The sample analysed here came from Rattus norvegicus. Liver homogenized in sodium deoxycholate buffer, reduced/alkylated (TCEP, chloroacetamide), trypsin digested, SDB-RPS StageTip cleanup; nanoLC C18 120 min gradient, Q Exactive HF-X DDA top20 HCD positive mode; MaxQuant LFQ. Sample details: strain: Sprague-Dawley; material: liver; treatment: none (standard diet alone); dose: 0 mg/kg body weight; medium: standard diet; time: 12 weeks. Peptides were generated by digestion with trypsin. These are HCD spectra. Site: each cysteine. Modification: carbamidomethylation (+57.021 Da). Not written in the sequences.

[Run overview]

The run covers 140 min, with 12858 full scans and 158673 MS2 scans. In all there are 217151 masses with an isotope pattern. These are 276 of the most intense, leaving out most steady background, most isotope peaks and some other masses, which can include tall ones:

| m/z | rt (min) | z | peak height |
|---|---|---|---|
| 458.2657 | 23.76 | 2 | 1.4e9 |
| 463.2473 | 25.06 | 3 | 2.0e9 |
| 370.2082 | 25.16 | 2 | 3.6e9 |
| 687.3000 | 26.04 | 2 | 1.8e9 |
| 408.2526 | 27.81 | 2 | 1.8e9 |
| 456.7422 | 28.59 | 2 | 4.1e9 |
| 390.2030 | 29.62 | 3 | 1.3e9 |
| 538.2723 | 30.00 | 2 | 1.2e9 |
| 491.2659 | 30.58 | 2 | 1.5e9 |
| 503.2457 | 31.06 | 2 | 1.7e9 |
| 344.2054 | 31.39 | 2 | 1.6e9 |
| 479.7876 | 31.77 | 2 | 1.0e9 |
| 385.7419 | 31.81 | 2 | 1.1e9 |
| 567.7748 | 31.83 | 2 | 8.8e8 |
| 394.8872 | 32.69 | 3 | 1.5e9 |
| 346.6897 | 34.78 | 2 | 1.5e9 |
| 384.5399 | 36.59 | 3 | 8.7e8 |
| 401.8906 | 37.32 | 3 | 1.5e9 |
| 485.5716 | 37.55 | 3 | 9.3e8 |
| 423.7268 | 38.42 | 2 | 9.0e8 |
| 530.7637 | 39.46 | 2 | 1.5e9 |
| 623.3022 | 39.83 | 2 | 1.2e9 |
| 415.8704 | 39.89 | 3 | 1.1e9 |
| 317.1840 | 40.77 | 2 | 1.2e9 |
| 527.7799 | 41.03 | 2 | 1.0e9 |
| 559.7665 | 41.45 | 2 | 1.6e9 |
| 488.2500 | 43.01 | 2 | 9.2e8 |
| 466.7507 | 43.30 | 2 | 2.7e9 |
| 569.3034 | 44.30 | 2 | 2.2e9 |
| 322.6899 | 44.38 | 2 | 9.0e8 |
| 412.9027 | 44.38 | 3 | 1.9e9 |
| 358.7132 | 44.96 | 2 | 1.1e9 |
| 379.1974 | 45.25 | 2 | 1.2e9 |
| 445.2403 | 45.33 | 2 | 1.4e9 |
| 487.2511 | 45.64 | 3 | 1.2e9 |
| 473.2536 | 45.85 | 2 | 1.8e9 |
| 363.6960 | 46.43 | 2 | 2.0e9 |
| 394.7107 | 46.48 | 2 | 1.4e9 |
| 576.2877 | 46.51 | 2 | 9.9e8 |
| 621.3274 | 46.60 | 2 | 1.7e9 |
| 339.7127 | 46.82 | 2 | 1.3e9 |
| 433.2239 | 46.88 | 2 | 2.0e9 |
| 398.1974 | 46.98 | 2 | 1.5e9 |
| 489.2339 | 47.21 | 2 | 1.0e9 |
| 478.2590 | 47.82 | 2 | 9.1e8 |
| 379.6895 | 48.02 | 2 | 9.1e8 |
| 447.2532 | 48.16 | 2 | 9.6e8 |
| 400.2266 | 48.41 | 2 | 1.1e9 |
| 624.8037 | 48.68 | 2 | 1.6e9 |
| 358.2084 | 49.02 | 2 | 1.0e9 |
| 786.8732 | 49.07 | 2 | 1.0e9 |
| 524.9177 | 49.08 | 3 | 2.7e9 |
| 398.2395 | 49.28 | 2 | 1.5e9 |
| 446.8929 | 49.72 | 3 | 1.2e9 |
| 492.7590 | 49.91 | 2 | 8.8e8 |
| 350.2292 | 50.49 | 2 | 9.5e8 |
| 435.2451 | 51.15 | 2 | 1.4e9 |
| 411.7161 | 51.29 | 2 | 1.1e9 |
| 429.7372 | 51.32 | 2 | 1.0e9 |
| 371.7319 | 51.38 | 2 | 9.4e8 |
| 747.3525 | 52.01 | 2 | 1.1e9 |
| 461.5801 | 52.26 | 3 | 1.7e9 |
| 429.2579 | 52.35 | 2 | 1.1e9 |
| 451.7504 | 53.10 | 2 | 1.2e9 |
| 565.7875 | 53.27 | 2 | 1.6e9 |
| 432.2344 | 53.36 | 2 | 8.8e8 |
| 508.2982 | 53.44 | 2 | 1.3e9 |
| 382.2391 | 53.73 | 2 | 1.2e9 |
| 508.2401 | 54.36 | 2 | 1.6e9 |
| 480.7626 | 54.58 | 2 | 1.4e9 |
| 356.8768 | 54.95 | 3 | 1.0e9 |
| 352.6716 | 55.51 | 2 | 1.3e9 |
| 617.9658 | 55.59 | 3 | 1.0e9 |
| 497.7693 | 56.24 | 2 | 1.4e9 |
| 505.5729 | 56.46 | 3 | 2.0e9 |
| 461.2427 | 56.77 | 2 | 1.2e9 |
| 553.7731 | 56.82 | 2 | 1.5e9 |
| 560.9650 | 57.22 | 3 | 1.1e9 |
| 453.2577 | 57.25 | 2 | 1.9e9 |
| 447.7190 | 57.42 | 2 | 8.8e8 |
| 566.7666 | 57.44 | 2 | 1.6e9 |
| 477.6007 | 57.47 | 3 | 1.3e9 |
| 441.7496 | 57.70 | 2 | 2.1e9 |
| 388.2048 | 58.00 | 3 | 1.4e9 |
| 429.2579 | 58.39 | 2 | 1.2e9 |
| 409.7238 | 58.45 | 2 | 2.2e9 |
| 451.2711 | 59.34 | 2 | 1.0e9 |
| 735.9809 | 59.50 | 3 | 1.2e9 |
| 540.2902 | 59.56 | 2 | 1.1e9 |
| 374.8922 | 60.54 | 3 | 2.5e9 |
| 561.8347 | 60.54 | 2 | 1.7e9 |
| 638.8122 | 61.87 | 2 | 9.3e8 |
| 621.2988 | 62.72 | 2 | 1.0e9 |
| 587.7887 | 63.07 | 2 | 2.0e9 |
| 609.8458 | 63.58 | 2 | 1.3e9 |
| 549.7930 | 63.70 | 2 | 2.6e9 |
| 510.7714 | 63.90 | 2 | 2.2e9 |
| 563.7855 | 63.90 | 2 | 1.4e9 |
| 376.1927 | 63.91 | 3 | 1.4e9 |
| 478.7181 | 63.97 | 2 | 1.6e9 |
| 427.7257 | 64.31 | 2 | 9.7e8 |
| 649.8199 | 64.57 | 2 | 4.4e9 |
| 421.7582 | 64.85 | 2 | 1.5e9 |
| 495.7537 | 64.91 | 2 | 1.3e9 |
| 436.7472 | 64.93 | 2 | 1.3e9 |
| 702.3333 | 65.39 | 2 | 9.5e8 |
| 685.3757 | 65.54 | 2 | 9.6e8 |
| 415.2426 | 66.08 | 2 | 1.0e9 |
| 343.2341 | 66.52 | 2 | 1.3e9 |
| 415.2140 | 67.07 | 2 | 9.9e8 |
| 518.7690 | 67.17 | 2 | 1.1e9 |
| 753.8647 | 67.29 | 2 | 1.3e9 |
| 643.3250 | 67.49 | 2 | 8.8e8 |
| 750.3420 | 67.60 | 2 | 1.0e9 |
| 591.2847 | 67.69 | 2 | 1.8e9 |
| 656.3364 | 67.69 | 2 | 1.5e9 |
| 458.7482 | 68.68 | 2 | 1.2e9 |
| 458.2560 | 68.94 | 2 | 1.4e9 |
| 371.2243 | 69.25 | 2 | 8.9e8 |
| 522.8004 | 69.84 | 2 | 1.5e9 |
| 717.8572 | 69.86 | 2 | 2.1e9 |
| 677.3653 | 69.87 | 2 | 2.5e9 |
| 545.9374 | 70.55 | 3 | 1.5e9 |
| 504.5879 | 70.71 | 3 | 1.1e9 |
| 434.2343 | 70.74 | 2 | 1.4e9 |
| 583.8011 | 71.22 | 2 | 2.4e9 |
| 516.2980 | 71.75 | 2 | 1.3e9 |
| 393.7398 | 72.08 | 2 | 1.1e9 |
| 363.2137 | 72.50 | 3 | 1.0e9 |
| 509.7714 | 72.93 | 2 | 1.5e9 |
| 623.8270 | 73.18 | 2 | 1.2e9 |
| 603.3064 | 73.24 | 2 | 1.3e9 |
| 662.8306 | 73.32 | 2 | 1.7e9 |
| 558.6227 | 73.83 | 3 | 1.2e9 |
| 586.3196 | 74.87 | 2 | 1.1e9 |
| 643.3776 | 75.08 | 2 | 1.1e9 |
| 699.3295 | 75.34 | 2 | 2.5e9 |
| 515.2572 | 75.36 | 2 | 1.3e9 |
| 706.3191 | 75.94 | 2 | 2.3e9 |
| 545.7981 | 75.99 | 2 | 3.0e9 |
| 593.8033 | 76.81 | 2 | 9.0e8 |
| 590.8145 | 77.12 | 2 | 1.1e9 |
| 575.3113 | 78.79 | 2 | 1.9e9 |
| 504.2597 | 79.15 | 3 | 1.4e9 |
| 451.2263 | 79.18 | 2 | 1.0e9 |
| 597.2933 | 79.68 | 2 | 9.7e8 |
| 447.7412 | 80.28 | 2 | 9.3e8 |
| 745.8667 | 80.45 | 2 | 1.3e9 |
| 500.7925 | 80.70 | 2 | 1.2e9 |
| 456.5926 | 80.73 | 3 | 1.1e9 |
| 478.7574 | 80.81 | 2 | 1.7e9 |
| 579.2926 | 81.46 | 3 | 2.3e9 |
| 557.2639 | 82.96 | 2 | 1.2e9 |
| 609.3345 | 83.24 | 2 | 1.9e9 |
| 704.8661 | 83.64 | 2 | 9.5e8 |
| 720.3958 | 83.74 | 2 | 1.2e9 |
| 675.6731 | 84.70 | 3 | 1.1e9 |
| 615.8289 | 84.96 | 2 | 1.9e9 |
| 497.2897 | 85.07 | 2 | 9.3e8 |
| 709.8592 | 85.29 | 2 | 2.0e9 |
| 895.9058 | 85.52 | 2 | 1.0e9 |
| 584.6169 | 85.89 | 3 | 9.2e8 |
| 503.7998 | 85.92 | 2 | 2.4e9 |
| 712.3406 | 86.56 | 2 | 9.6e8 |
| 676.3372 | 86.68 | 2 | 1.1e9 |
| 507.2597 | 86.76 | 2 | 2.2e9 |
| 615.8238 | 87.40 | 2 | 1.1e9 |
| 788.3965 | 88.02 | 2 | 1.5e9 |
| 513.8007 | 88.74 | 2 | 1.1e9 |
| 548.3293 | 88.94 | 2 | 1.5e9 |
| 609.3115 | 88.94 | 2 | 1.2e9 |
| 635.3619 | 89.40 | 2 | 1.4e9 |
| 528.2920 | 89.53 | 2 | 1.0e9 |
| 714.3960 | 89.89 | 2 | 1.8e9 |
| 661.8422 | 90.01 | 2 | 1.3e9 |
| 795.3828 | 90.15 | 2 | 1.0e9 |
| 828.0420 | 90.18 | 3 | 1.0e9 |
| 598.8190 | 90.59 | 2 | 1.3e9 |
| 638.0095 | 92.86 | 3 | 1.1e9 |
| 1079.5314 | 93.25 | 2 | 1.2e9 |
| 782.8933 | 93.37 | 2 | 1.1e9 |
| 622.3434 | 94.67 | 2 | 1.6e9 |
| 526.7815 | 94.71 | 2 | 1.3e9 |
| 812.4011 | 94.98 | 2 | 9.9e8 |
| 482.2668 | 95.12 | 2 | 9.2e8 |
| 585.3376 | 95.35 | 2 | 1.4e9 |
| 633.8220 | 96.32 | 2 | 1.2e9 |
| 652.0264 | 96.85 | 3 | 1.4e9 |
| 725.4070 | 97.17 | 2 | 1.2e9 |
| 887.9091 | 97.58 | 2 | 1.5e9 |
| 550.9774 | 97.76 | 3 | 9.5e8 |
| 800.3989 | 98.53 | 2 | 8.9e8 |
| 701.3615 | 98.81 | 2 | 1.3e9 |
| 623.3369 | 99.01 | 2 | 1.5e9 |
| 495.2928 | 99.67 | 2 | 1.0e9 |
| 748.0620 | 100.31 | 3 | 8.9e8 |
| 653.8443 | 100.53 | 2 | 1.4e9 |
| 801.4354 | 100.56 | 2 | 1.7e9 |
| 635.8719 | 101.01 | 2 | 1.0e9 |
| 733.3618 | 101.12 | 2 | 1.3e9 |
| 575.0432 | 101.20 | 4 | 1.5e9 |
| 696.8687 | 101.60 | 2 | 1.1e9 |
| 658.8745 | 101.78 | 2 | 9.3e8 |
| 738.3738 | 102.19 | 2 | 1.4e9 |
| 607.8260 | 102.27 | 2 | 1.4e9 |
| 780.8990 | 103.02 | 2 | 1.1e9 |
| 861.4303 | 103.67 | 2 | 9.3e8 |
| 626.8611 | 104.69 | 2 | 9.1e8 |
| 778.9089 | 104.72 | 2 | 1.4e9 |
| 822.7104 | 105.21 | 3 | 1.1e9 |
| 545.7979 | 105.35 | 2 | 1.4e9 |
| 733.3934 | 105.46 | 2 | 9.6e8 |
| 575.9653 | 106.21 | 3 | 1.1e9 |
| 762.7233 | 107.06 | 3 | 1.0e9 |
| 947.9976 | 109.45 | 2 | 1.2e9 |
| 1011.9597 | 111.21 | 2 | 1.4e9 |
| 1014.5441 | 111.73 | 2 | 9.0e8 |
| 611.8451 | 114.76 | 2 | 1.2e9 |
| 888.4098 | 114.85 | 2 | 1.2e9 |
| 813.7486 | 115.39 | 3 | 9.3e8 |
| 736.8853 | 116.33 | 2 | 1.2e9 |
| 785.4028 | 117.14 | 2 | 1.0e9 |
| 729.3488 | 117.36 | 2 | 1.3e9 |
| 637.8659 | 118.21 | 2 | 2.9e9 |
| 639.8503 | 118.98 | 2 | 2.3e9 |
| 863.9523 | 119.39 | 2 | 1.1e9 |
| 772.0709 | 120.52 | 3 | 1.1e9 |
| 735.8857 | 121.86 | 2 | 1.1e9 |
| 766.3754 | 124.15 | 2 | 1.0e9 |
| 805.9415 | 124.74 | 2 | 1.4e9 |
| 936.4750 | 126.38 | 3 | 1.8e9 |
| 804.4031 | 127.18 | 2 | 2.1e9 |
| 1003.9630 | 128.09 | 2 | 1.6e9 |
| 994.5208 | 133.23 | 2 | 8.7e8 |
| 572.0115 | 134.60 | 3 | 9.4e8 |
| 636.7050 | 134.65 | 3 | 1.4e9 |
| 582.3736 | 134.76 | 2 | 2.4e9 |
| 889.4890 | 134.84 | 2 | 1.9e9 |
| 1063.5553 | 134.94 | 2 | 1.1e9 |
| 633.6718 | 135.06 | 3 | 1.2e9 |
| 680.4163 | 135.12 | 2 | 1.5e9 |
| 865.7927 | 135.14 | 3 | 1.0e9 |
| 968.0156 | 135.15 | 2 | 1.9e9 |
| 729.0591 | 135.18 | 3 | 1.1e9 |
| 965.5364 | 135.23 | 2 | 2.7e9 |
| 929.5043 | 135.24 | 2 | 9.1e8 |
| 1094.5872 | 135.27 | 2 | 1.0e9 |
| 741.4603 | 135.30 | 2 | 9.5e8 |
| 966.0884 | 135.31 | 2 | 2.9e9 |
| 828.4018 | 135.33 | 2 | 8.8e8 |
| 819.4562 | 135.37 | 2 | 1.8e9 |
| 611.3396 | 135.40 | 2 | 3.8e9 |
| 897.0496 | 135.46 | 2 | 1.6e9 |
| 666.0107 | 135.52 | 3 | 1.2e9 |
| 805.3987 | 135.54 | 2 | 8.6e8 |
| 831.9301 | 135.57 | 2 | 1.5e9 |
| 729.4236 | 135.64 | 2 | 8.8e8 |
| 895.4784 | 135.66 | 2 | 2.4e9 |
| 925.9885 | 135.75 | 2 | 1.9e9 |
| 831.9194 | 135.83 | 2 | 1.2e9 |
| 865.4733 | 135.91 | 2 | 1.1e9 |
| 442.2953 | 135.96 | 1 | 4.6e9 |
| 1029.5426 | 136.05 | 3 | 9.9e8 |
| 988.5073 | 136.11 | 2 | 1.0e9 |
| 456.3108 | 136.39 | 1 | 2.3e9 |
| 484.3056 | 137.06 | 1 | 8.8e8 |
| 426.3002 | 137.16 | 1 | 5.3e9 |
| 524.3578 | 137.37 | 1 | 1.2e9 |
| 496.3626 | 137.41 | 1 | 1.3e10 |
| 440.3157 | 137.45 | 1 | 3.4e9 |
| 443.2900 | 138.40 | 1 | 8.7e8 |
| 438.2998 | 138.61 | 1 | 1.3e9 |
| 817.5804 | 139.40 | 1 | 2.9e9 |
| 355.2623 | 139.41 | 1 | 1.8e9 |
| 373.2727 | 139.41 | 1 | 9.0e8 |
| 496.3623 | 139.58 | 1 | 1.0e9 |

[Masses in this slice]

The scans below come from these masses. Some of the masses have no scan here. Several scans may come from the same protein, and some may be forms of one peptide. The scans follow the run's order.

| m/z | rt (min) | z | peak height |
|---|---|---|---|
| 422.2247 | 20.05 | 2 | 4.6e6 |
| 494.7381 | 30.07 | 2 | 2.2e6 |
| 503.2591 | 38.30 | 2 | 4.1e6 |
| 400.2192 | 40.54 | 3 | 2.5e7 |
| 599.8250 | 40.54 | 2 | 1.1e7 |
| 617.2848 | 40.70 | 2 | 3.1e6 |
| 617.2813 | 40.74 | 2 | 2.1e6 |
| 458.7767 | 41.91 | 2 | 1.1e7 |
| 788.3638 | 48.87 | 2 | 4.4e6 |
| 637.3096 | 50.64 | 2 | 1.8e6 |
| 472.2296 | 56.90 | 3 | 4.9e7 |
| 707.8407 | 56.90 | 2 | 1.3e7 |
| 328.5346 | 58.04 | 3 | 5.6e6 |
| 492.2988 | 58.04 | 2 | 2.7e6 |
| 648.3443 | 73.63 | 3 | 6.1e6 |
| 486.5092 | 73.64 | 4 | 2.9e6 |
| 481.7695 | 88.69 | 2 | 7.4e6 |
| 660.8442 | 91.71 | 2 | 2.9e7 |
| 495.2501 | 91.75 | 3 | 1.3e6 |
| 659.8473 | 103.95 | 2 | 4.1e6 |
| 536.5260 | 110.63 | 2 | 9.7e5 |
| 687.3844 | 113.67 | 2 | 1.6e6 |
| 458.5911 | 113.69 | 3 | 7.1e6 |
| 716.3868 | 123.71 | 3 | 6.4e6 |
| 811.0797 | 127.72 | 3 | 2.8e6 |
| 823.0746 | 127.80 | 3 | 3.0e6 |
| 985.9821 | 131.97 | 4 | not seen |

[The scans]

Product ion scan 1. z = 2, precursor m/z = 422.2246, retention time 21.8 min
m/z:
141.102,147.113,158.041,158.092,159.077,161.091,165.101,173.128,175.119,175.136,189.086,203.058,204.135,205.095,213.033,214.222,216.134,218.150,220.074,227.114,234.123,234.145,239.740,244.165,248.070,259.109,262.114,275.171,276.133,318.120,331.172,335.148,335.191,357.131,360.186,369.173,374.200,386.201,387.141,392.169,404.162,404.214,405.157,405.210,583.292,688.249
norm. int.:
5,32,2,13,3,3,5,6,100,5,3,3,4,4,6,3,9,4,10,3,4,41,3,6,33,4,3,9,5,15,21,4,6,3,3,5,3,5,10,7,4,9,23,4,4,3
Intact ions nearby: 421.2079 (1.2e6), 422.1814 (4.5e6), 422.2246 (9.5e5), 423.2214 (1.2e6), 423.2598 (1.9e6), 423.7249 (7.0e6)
Peptide: none found

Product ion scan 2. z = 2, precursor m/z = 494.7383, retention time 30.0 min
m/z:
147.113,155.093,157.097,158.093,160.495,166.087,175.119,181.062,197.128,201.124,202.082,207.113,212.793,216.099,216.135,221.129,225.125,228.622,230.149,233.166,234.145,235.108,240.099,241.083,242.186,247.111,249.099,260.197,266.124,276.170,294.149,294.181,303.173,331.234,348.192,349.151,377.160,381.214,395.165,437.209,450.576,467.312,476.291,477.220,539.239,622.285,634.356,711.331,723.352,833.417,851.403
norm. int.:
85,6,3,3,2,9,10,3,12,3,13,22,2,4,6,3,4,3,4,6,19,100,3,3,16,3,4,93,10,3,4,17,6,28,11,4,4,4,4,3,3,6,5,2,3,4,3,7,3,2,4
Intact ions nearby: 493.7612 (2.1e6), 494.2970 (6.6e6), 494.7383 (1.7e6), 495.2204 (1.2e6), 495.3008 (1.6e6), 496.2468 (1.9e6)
Peptide: HQCITAMK, 80%; or anything else, 20%
Fragment assignments: 147.113 (y1) | 723.352 (y6) | 851.403 (y7) | 266.124 (b2) | 539.239 (b4) | 249.099 (b2-NH3)

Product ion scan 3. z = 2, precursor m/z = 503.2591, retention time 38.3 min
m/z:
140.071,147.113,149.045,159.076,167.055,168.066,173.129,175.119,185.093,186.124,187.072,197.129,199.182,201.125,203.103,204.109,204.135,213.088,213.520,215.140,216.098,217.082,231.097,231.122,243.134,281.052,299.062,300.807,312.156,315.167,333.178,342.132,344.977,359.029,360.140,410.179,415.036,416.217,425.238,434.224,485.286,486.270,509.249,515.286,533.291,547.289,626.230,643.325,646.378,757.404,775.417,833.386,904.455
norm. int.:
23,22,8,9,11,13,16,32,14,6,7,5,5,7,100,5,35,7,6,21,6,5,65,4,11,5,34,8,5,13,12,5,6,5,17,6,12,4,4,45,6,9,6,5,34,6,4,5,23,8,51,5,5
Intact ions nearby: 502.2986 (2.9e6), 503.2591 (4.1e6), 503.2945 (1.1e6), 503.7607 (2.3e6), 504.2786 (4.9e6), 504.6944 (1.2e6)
Peptide: TEEIVTEGK, 99%
Fragment assignments: 147.113 (y1) | 204.135 (y2) | 333.178 (y3) | 434.224 (y4) | 533.291 (y5) | 646.378 (y6) | 775.417 (y7) | 904.455 (y8) | 231.097 (b2) | 360.140 (b3) | 186.124 (y2-H2O) | 315.167 (y3-H2O) | 416.217 (y4-H2O) | 515.286 (y5-H2O) | 757.404 (y7-H2O) | 213.088 (b2-H2O) | 342.132 (b3-H2O) | 203.103 (a2) | 159.076 (int(EG-CO)) | 173.129 (int(VT-CO)) | 187.072 (int(EG)) | 201.125 (int(VT)) | 215.140 (int(EI-CO)) | 243.134 (int(EI))

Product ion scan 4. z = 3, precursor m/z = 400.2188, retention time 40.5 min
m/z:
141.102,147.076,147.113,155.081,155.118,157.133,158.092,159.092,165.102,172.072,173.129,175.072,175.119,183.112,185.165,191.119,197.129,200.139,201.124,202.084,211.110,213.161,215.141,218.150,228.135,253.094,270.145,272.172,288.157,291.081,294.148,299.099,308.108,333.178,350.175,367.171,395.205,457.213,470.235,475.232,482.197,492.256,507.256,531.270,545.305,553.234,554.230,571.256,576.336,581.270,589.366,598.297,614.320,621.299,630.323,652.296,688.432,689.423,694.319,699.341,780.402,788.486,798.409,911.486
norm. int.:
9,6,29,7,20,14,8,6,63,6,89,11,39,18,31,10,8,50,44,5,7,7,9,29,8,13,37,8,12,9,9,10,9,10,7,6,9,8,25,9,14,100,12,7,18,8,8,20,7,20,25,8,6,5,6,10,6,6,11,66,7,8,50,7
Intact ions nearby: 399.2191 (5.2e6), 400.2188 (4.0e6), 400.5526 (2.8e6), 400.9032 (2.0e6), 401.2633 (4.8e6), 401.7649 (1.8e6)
Peptide: LSSLVTQHDAK, 99%
Fragment assignments: 147.113 (y1) | 218.150 (y2) | 333.178 (y3) | 470.235 (y4) | 598.297 (y5) | 699.341 (y6) | 350.175 (y6 2+) | 798.409 (y7) | 911.486 (y8) | 201.124 (b2) | 288.157 (b3) | 200.139 (y2-H2O) | 581.270 (y5-NH3) | 780.402 (y7-H2O) | 183.112 (b2-H2O) | 270.145 (b3-H2O) | 173.129 (a2) | 367.171 (int(TQH)) | 482.197 (int(TQHD))

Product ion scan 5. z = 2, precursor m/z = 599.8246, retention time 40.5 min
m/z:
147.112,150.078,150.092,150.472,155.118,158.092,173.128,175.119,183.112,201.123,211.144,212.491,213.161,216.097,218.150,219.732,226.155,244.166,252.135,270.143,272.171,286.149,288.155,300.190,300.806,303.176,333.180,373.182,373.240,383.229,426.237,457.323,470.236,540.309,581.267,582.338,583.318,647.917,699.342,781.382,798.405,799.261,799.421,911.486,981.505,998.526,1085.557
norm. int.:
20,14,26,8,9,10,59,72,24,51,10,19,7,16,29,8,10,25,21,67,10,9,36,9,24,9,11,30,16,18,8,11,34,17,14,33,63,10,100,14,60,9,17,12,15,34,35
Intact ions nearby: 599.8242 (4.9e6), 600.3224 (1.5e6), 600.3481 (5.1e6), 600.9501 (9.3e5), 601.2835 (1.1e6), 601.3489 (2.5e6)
The same neutral mass as scan 4, at another charge and at about the same time. The peaks in common include that scan's b3, y1, y2, y3, y4, y6, y7 and y8.
Peptide: LSSLVTQHDAK, 99%
Fragment assignments: 147.112 (y1) | 218.150 (y2) | 333.180 (y3) | 470.236 (y4) | 699.342 (y6) | 798.405 (y7) | 911.486 (y8) | 998.526 (y9) | 1085.557 (y10) | 201.123 (b2) | 288.155 (b3) | 981.505 (b9) | 581.267 (y5-NH3) | 781.382 (y7-NH3) | 183.112 (b2-H2O) | 270.143 (b3-H2O) | 383.229 (b4-H2O) | 173.128 (a2) | 213.161 (int(LV)) | 300.190 (int(SLV))

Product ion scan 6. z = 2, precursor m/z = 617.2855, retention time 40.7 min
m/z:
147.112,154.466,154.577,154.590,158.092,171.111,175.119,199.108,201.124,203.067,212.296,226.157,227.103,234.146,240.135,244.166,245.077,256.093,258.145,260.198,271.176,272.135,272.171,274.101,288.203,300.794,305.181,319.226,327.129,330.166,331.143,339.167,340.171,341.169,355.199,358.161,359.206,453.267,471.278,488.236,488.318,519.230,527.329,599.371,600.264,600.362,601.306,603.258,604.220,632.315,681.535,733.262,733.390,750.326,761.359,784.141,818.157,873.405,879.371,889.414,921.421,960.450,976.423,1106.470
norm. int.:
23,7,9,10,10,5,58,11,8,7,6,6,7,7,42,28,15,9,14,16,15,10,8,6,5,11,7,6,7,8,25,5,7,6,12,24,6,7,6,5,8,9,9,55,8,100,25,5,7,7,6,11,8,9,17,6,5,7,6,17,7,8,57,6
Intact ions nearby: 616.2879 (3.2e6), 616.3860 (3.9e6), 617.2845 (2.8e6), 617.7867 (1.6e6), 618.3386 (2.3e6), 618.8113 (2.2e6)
Peptide: GDTAQEICSPR, 90%
Fragment assignments: 175.119 (y1) | 272.171 (y2) | 359.206 (y3) | 519.230 (y4) | 632.315 (y5) | 761.359 (y6) | 889.414 (y7) | 960.450 (y8) | 274.101 (b3) | 158.092 (y1-NH3) | 256.093 (b3-H2O) | 327.129 (b4-H2O)
Another precursor seems to contribute: KEPEFDDEPK, 2+, precursor 617.29. Ions: 147.112 (y1) | 244.166 (y2) | 258.145 (b2) | 488.236 (y4) | 603.258 (y5) | 750.326 (y6) | 879.371 (y7) | 976.423 (y8)

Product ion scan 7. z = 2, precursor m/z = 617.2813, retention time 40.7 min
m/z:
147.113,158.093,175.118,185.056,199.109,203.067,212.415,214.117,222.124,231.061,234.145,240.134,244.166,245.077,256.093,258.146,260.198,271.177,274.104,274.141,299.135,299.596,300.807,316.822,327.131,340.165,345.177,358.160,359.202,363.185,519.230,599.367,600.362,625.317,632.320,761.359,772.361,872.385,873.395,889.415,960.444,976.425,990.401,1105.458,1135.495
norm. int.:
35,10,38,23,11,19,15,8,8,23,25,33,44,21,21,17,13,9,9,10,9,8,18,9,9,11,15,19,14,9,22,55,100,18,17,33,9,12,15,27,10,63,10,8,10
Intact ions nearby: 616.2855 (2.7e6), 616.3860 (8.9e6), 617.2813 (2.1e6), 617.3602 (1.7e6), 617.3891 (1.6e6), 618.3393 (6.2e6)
Same precursor as scan 6 and at about the same time. The peaks in common include that scan's b3, y1, y3, y4, y5, y6, y7 and y8.
Peptide: GDTAQEICSPR, 99%
Fragment assignments: 175.118 (y1) | 359.202 (y3) | 519.230 (y4) | 632.320 (y5) | 761.359 (y6) | 889.415 (y7) | 960.444 (y8) | 274.104 (b3) | 158.093 (y1-NH3) | 872.385 (y7-NH3) | 256.093 (b3-H2O) | 327.131 (b4-H2O)

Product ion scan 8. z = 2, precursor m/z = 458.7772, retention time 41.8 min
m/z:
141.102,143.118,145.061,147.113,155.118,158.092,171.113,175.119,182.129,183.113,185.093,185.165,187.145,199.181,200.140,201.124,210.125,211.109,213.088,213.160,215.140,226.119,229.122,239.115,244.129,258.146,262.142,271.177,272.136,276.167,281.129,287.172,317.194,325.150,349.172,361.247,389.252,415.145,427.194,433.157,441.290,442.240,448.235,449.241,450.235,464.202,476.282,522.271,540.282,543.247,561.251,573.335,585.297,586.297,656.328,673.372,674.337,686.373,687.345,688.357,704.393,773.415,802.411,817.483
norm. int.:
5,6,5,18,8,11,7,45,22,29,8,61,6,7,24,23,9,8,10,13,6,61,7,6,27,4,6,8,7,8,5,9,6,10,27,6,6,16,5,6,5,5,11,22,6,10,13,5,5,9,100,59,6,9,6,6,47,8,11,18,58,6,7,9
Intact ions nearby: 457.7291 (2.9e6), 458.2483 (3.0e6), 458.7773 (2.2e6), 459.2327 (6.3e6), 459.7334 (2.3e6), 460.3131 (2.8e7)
Peptide: VIGSAQTIK, 98%
Fragment assignments: 147.113 (y1) | 361.247 (y3) | 704.393 (y7) | 817.483 (y8) | 213.160 (b2) | 185.165 (a2)

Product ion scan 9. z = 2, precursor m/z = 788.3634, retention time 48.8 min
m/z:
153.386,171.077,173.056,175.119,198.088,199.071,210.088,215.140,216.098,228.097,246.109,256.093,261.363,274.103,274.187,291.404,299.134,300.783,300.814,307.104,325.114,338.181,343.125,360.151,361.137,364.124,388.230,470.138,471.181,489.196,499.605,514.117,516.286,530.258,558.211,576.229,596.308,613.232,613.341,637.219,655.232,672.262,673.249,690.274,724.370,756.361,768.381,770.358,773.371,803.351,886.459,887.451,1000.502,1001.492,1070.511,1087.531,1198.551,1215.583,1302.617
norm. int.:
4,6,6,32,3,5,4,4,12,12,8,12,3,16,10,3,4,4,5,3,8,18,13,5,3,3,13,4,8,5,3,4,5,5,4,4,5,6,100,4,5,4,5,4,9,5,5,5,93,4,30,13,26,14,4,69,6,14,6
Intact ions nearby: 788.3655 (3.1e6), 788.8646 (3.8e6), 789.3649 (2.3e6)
Peptide: DGTSQSNICPQNVR, 99%
Fragment assignments: 175.119 (y1) | 274.187 (y2) | 388.230 (y3) | 516.286 (y4) | 613.341 (y5) | 773.371 (y6) | 886.459 (y7) | 1000.502 (y8) | 1087.531 (y9) | 1215.583 (y10) | 1302.617 (y11) | 173.056 (b2) | 274.103 (b3) | 361.137 (b4) | 489.196 (b5) | 576.229 (b6) | 690.274 (b7) | 803.351 (b8) | 596.308 (y5-NH3) | 1070.511 (y9-NH3) | 1198.551 (y10-NH3) | 256.093 (b3-H2O) | 343.125 (b4-H2O) | 471.181 (b5-H2O) | 558.211 (b6-H2O) | 672.262 (b7-H2O) | 673.249 (b7-NH3) | 246.109 (a3) | 198.088 (int(SQ-H2O)) | 216.098 (int(SQ))

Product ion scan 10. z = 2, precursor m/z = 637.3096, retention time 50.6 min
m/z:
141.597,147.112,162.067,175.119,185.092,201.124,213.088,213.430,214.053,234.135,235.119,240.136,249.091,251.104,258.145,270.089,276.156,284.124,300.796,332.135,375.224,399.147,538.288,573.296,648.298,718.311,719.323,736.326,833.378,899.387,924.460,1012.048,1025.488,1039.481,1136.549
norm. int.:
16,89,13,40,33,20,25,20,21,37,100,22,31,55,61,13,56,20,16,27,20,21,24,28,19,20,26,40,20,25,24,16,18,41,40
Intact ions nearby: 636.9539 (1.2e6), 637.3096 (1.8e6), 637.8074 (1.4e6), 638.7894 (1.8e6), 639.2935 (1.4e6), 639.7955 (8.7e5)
Peptide: HPDADSLYVEK, 99%
Fragment assignments: 147.112 (y1) | 276.156 (y2) | 375.224 (y3) | 538.288 (y4) | 924.460 (y8) | 1039.481 (y9) | 1136.549 (y10) | 235.119 (b2) | 736.326 (b7) | 899.387 (b8) | 258.145 (y2-H2O) | 332.135 (b3-H2O) | 718.311 (b7-H2O) | 185.092 (int(PD-CO)) | 201.124 (int(SL)) | 213.088 (int(PD)) | 284.124 (int(PDA)) | 399.147 (int(PDAD))

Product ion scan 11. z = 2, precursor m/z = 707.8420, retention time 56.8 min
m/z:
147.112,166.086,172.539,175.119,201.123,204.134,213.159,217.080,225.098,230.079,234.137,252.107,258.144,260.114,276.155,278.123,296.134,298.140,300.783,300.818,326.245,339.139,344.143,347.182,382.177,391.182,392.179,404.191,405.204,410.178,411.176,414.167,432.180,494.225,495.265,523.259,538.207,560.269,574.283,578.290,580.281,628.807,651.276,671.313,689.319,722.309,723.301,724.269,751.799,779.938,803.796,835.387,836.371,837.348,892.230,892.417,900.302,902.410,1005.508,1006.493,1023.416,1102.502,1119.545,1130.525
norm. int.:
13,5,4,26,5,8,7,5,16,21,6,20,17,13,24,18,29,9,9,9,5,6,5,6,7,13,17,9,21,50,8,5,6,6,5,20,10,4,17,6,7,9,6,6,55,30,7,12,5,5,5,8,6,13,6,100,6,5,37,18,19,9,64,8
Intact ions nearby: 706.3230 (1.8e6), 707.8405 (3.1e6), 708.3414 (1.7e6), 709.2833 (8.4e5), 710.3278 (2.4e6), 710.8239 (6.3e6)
Peptide: ASHNIGIAMDTER, 99%
Fragment assignments: 175.119 (y1) | 405.204 (y3) | 651.276 (y5) | 722.309 (y6) | 835.387 (y7) | 892.417 (y8) | 1005.508 (y9) | 1119.545 (y10) | 560.269 (y10 2+) | 628.807 (y11 2+) | 296.134 (b3) | 410.178 (b4) | 523.259 (b5) | 580.281 (b6) | 347.182 (b7 2+) | 1102.502 (y10-NH3) | 278.123 (b3-H2O) | 495.265 (a5) | 217.080 (int(DT)) | 225.098 (int(SH)) | 252.107 (int(HN)) | 339.139 (int(SHN))

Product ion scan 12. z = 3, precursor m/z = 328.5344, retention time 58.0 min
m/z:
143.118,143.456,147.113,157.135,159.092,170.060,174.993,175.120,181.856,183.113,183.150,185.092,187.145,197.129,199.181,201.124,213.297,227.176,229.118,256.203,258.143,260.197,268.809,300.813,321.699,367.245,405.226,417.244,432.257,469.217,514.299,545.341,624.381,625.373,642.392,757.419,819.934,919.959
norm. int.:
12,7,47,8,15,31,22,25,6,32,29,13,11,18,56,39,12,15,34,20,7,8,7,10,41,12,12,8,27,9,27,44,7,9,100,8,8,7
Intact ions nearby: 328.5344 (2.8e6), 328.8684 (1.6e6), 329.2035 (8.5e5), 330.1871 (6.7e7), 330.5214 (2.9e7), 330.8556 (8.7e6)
Peptide: LLDPIREK, 90%
Fragment assignments: 147.113 (y1) | 432.257 (y3) | 545.341 (y4) | 642.392 (y5) | 321.699 (y5 2+) | 757.419 (y6) | 227.176 (b2) | 258.143 (y2-H2O) | 624.381 (y5-H2O) | 625.373 (y5-NH3) | 199.181 (a2) | 201.124 (int(LD-CO)) | 229.118 (int(LD)) | 367.245 (int(PIR))

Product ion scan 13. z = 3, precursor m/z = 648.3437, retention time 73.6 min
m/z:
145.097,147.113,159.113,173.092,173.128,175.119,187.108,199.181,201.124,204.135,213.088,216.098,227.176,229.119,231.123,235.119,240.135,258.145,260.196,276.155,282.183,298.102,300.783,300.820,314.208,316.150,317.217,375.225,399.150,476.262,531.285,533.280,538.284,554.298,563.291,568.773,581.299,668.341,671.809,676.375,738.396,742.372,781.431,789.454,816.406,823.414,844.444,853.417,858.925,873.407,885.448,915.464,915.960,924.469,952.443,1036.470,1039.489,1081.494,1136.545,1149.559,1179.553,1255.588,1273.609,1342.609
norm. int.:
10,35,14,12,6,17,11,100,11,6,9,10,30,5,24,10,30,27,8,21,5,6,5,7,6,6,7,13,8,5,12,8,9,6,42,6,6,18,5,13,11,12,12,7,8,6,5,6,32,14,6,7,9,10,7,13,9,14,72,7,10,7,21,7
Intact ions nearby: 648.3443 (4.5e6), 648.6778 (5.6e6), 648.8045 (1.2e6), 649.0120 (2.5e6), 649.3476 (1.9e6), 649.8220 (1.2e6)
Against scan 10, the neutral mass is about 669.40 Da heavier. The peaks in common include scan 10's y1, y2, y3, y4, y8, y9 and y10.
Peptide: ILSVEKHPDADSLYVEK, 99%
Fragment assignments: 147.113 (y1) | 276.155 (y2) | 375.225 (y3) | 538.284 (y4) | 738.396 (y6) | 853.417 (y7) | 924.469 (y8) | 1039.489 (y9) | 1136.545 (y10) | 568.773 (y10 2+) | 1273.609 (y11) | 858.925 (y15 2+) | 915.464 (y16 2+) | 227.176 (b2) | 314.208 (b3) | 258.145 (y2-H2O) | 1255.588 (y11-H2O) | 789.454 (b7-H2O) | 199.181 (a2) | 159.113 (int(SV-CO)) | 173.128 (int(LS-CO)) | 187.108 (int(SV)) | 201.124 (int(LS)) | 213.088 (int(PD)) | 229.119 (int(VE)) | 235.119 (int(HP)) | 316.150 (int(SVE)) | 399.150 (int(PDAD)) | 915.960 (y16 2+ iso1)

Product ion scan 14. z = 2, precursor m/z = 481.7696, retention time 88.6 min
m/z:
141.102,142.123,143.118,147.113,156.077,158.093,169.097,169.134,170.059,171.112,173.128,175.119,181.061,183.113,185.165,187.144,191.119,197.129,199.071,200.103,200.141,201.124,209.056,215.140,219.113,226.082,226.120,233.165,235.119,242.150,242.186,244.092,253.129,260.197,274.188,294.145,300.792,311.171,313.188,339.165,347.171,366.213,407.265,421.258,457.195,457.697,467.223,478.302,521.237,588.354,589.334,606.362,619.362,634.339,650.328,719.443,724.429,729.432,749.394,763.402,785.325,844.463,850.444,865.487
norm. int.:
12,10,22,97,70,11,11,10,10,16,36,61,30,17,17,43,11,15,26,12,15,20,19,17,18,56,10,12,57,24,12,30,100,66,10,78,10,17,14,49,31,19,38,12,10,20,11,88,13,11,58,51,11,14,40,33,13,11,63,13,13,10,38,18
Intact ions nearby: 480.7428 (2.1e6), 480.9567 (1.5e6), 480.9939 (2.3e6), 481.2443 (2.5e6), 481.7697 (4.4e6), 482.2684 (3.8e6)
Peptide: ENLQAFLK, 99%
Fragment assignments: 147.113 (y1) | 260.197 (y2) | 407.265 (y3) | 478.302 (y4) | 606.362 (y5) | 719.443 (y6) | 244.092 (b2) | 242.186 (y2-H2O) | 589.334 (y5-NH3) | 226.082 (b2-H2O) | 339.165 (b3-H2O) | 467.223 (b4-H2O) | 313.188 (int(LQA)) | 347.171 (int(QAF))
Another precursor seems to contribute: LTVNDFVR, 2+, precursor 482.27. Ions: 175.119 (y1) | 215.140 (b2) | 274.188 (y2) | 421.258 (y3) | 650.328 (y5) | 749.394 (y6) | 850.444 (y7)

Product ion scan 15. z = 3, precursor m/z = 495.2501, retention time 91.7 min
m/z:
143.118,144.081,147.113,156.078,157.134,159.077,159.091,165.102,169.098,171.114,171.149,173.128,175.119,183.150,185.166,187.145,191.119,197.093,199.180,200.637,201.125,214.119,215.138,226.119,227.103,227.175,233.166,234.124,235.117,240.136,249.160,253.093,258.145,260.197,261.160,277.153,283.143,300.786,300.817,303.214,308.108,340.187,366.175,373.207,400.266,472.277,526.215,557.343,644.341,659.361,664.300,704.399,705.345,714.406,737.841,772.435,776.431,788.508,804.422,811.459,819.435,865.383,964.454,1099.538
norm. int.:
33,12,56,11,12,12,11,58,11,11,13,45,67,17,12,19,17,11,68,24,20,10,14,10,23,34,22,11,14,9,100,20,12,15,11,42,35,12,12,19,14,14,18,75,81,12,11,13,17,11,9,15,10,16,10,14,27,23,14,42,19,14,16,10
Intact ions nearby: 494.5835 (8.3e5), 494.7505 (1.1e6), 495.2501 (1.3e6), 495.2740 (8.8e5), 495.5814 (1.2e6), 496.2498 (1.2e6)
Peptide: FCLDHPLEVPEK, 90%
Fragment assignments: 147.113 (y1) | 373.207 (y3) | 472.277 (y4) | 714.406 (y6) | 811.459 (y7) | 308.108 (b2) | 258.145 (y2-H2O)

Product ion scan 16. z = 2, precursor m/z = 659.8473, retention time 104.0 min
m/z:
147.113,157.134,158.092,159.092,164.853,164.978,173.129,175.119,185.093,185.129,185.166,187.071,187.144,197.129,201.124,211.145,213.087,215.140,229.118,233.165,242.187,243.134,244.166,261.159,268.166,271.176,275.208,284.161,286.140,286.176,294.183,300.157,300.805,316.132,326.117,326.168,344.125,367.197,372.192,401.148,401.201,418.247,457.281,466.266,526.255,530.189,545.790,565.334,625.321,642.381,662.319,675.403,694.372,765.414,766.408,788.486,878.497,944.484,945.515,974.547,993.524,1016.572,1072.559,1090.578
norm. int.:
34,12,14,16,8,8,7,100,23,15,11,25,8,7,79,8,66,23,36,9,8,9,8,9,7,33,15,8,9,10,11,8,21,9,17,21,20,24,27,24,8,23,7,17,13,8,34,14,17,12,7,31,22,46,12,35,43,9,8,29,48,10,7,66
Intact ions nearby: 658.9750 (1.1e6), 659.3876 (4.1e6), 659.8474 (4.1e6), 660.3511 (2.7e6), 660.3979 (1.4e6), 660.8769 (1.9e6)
Peptide: VEPDLAEVVGYK, 99%
Fragment assignments: 147.113 (y1) | 367.197 (y3) | 466.266 (y4) | 565.334 (y5) | 694.372 (y6) | 765.414 (y7) | 878.497 (y8) | 993.524 (y9) | 1090.578 (y10) | 545.790 (y10 2+) | 229.118 (b2) | 326.168 (b3) | 625.321 (b6) | 1072.559 (y10-H2O) | 201.124 (a2) | 300.157 (int(DLA))

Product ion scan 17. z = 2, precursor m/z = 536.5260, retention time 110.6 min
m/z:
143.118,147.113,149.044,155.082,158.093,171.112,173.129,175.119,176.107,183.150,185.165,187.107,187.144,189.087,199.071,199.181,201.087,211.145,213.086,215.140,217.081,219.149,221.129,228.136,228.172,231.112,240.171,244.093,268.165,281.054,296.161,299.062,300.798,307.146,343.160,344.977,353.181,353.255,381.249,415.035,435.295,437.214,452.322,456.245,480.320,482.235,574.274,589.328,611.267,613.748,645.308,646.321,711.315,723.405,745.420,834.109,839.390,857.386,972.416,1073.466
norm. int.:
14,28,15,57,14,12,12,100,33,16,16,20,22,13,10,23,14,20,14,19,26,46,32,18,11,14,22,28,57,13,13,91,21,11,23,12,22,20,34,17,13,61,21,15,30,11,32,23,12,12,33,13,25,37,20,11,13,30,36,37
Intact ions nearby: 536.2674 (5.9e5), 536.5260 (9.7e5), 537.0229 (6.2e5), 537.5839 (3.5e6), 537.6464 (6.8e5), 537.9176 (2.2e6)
Peptide: unknown

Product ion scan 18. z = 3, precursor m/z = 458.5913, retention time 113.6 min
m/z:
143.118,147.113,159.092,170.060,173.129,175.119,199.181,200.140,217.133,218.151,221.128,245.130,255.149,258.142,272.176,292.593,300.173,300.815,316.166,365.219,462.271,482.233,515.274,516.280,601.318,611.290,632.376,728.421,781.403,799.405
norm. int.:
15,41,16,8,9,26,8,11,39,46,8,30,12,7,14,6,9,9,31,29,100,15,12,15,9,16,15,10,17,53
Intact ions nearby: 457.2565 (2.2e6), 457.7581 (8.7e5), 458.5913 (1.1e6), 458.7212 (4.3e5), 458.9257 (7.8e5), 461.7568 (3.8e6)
Peptide: SGVHTFLGIPFAK, 99%
Fragment assignments: 147.113 (y1) | 218.151 (y2) | 365.219 (y3) | 462.271 (y4) | 632.376 (y6) | 482.233 (b5) | 799.405 (b8) | 200.140 (y2-H2O) | 611.290 (b6-H2O) | 781.403 (b8-H2O) | 217.133 (int(PF-CO)) | 245.130 (int(PF)) | 316.166 (int(PFA))

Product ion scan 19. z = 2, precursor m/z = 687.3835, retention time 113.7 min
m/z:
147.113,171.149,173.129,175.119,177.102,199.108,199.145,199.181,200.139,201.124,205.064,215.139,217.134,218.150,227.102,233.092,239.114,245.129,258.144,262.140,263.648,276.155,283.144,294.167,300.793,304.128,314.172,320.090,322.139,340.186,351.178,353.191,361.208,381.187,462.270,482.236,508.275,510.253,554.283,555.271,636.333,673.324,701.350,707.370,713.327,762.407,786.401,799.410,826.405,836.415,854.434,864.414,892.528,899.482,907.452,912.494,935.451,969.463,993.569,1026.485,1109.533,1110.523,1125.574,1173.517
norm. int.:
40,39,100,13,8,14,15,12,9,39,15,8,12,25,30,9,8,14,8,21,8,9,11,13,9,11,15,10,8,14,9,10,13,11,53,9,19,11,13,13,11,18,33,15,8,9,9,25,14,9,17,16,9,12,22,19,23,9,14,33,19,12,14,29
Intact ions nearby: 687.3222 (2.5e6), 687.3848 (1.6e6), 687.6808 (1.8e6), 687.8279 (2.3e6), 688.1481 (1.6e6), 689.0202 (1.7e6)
The same neutral mass as scan 18, in a different charge state and at about the same time. Recurring here: that scan's b5, b8, y1, y2 and y4.
Peptide: SGVHTFLGIPFAK, 99%
Fragment assignments: 147.113 (y1) | 218.150 (y2) | 462.270 (y4) | 892.528 (y8) | 993.569 (y9) | 381.187 (b4) | 482.236 (b5) | 799.410 (b8) | 912.494 (b9) | 200.139 (y2-H2O) | 201.124 (y2-NH3) | 353.191 (a4)
Another precursor seems to contribute: RHPYFYAPELLYYAEK, 3+, precursor 687.35. Ions: 276.155 (y2) | 294.167 (b2) | 510.253 (y4) | 554.283 (b4) | 673.324 (y5) | 701.350 (b5) | 786.401 (y6) | 864.414 (b6) | 899.482 (y7) | 935.451 (b7)

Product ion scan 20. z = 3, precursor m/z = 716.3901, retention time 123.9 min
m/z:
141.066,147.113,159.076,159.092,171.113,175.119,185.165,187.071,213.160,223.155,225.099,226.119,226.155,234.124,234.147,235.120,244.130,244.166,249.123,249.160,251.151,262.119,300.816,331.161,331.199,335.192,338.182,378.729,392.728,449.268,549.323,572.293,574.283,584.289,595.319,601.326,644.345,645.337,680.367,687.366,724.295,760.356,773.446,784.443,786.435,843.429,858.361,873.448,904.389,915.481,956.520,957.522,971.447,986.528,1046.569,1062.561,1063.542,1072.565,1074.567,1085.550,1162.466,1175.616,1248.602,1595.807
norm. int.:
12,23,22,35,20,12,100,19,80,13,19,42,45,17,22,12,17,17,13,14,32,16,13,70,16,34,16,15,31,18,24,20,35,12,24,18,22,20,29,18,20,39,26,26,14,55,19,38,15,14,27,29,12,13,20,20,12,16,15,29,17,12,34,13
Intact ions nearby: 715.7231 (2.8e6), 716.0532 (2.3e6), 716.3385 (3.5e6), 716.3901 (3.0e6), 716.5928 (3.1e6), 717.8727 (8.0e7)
Peptide: IVIHSPHLYEIYMTLTSK with an M+2 precursor, 99%
Fragment assignments: 147.113 (y1) | 234.147 (y2) | 335.192 (y3) | 549.323 (y5) | 680.367 (y6) | 843.429 (y7) | 956.520 (y8) | 1085.550 (y9) | 1248.602 (y10) | 1595.807 (y13) | 213.160 (b2) | 784.443 (b7) | 392.728 (b7 2+) | 449.268 (b8 2+) | 595.319 (b10 2+) | 159.092 (y3-H2O 2+) | 185.165 (a2) | 338.182 (int(IHS)) | 957.522 (y8 iso1)

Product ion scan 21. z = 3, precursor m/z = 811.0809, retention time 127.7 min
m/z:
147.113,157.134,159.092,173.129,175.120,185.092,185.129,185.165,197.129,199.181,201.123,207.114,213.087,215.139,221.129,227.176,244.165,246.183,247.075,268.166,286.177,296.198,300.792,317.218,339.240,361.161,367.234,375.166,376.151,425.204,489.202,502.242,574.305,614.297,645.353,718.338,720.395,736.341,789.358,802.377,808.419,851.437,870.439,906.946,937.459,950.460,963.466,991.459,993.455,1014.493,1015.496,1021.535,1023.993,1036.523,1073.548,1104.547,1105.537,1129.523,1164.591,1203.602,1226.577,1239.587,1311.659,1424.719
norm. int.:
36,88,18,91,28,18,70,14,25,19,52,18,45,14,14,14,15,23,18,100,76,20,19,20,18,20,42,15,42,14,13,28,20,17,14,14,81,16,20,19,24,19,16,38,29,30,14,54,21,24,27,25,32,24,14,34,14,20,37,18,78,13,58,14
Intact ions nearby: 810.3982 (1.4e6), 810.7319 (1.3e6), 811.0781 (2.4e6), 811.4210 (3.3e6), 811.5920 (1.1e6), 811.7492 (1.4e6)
Peptide: AITVFSPD[-18.0106]GHLFQVEYAQEAVK, 85%; or anything else, 15%
Fragment assignments: 147.113 (y1) | 246.183 (y2) | 317.218 (y3) | 645.353 (y6) | 808.419 (y7) | 937.459 (y8) | 1036.523 (y9) | 1164.591 (y10) | 1311.659 (y11) | 1424.719 (y12) | 906.946 (y16 2+) | 950.460 (y17 2+) | 1023.993 (y18 2+) | 1073.548 (y19 2+) | 185.129 (b2) | 286.177 (b3) | 870.439 (b9) | 1015.496 (y18-NH3 2+) | 268.166 (b3-H2O) | 367.234 (b4-H2O) | 157.134 (a2) | 173.129 (int(TV-CO)) | 185.092 (int(SP)) | 197.129 (int(IT-H2O)) | 201.123 (int(TV)) | 215.139 (int(IT)) | 502.242 (int(PD[-18.0106]GHL))

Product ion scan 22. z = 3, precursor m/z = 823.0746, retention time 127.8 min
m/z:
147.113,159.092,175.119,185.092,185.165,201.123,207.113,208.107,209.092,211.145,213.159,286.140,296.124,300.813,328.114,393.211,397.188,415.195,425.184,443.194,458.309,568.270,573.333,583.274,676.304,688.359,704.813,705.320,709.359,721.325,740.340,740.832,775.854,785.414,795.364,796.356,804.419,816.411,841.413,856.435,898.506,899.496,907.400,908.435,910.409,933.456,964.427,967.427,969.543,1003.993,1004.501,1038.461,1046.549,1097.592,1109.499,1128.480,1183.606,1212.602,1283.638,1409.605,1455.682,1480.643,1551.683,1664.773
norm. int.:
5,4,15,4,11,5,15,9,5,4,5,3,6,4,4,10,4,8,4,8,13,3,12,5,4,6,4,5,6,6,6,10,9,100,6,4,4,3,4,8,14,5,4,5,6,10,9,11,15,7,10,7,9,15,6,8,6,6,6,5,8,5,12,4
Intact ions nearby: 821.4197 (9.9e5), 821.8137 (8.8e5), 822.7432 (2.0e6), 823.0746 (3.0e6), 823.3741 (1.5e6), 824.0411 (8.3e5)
Peptide: QPSFPGLFHGDADGAALPDDVALR with an M+1 precursor, 99%
Fragment assignments: 175.119 (y1) | 458.309 (y4) | 573.333 (y5) | 688.359 (y6) | 785.414 (y7) | 393.211 (y7 2+) | 898.506 (y8) | 969.543 (y9) | 1097.592 (y11) | 1212.602 (y12) | 1283.638 (y13) | 1455.682 (y15) | 1003.993 (y20 2+) | 841.413 (b17 2+) | 208.107 (b2-H2O) | 209.092 (b2-NH3) | 296.124 (b3-NH3) | 443.194 (b4-NH3) | 709.359 (b7-H2O) | 856.435 (b8-H2O) | 583.274 (b11-H2O 2+) | 676.304 (b13-H2O 2+) | 1409.605 (b14-NH3) | 704.813 (b14-H2O 2+) | 705.320 (b14-NH3 2+) | 1480.643 (b15-NH3) | 740.340 (b15-H2O 2+) | 740.832 (b15-NH3 2+) | 1551.683 (b16-NH3) | 775.854 (b16-H2O 2+) | 1664.773 (b17-NH3) | 185.092 (int(PS)) | 211.145 (int(LP)) | 286.140 (int(DVA)) | 328.114 (int(PDD)) | 1004.501 (y20 2+ iso1)

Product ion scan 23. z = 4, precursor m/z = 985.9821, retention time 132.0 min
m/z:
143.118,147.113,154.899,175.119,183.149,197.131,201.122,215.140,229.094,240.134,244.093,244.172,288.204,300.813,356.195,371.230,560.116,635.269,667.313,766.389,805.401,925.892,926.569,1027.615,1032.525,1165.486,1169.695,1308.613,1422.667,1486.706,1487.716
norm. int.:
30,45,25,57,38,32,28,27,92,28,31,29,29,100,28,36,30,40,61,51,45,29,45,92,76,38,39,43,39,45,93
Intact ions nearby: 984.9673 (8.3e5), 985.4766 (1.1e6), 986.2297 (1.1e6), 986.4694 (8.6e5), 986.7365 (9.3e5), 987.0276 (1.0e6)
Peptide: no peptide assigned

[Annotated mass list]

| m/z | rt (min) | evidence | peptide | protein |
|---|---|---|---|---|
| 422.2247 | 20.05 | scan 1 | no label | - |
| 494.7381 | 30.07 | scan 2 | HQCITAMK (uncertain) | Nup98, if the peptide is right |
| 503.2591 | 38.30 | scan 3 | TEEIVTEGK | Nudt19 |
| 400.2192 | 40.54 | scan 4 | LSSLVTQHDAK | Yars1 |
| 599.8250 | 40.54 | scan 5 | LSSLVTQHDAK | Yars1 |
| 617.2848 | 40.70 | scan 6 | GDTAQEICSPR | Nup98 |
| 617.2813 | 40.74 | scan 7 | GDTAQEICSPR | Nup98 |
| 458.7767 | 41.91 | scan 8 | VIGSAQTIK | Ces2g |
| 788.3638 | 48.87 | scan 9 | DGTSQSNICPQNVR | Ces2g |
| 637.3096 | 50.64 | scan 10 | HPDADSLYVEK | Yars1 |
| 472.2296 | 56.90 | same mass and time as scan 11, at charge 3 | ASHNIGIAMDTER | Dbt |
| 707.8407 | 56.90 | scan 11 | ASHNIGIAMDTER | Dbt |
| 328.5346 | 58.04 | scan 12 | LLDPIREK | Yars1 |
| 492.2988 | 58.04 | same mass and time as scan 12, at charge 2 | LLDPIREK | Yars1 |
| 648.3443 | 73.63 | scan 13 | ILSVEKHPDADSLYVEK | Yars1 |
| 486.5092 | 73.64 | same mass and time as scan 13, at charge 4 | ILSVEKHPDADSLYVEK | Yars1 |
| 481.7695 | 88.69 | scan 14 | ENLQAFLK | Ces2g |
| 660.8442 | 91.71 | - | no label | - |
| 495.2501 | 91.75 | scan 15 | FCLDHPLEVPEK | Nudt19 |
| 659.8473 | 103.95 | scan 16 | VEPDLAEVVGYK | Nudt19 |
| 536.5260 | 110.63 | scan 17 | no label | - |
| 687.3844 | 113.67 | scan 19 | SGVHTFLGIPFAK | Ces2g |
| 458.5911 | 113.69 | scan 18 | SGVHTFLGIPFAK | Ces2g |
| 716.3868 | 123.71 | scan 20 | IVIHSPHLYEIYMTLTSK with an M+2 precursor | Nudt19 |
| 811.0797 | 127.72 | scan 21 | AITVFSPD[-18.0106]GHLFQVEYAQEAVK | Psma7 |
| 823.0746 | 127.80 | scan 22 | QPSFPGLFHGDADGAALPDDVALR with an M+1 precursor | Nudt19 |
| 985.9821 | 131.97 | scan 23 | no label | - |

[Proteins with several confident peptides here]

- Scans 3, 15, 16, 20 and 22: 5 peptides of Acyl-coenzyme A diphosphatase NUDT19 (Nudt19, Q6AYD9). These scans cover residues 83-106, 206-217, 258-269, 308-316 and 321-338 of its 357 residues.
- Scans 4, 5, 10, 12 and 13: 4 peptides of Tyrosine--tRNA ligase, cytoplasmic (Yars1, Q4KM49). These scans cover residues 136-146, 320-327 and 375-391 of its 528 residues.
- Scans 8, 9, 14, 18 and 19: 4 peptides of Carboxylic ester hydrolase (Ces2g, A6IYL4). These scans cover residues 55-67, 89-102, 354-362 and 367-374 of its 560 residues.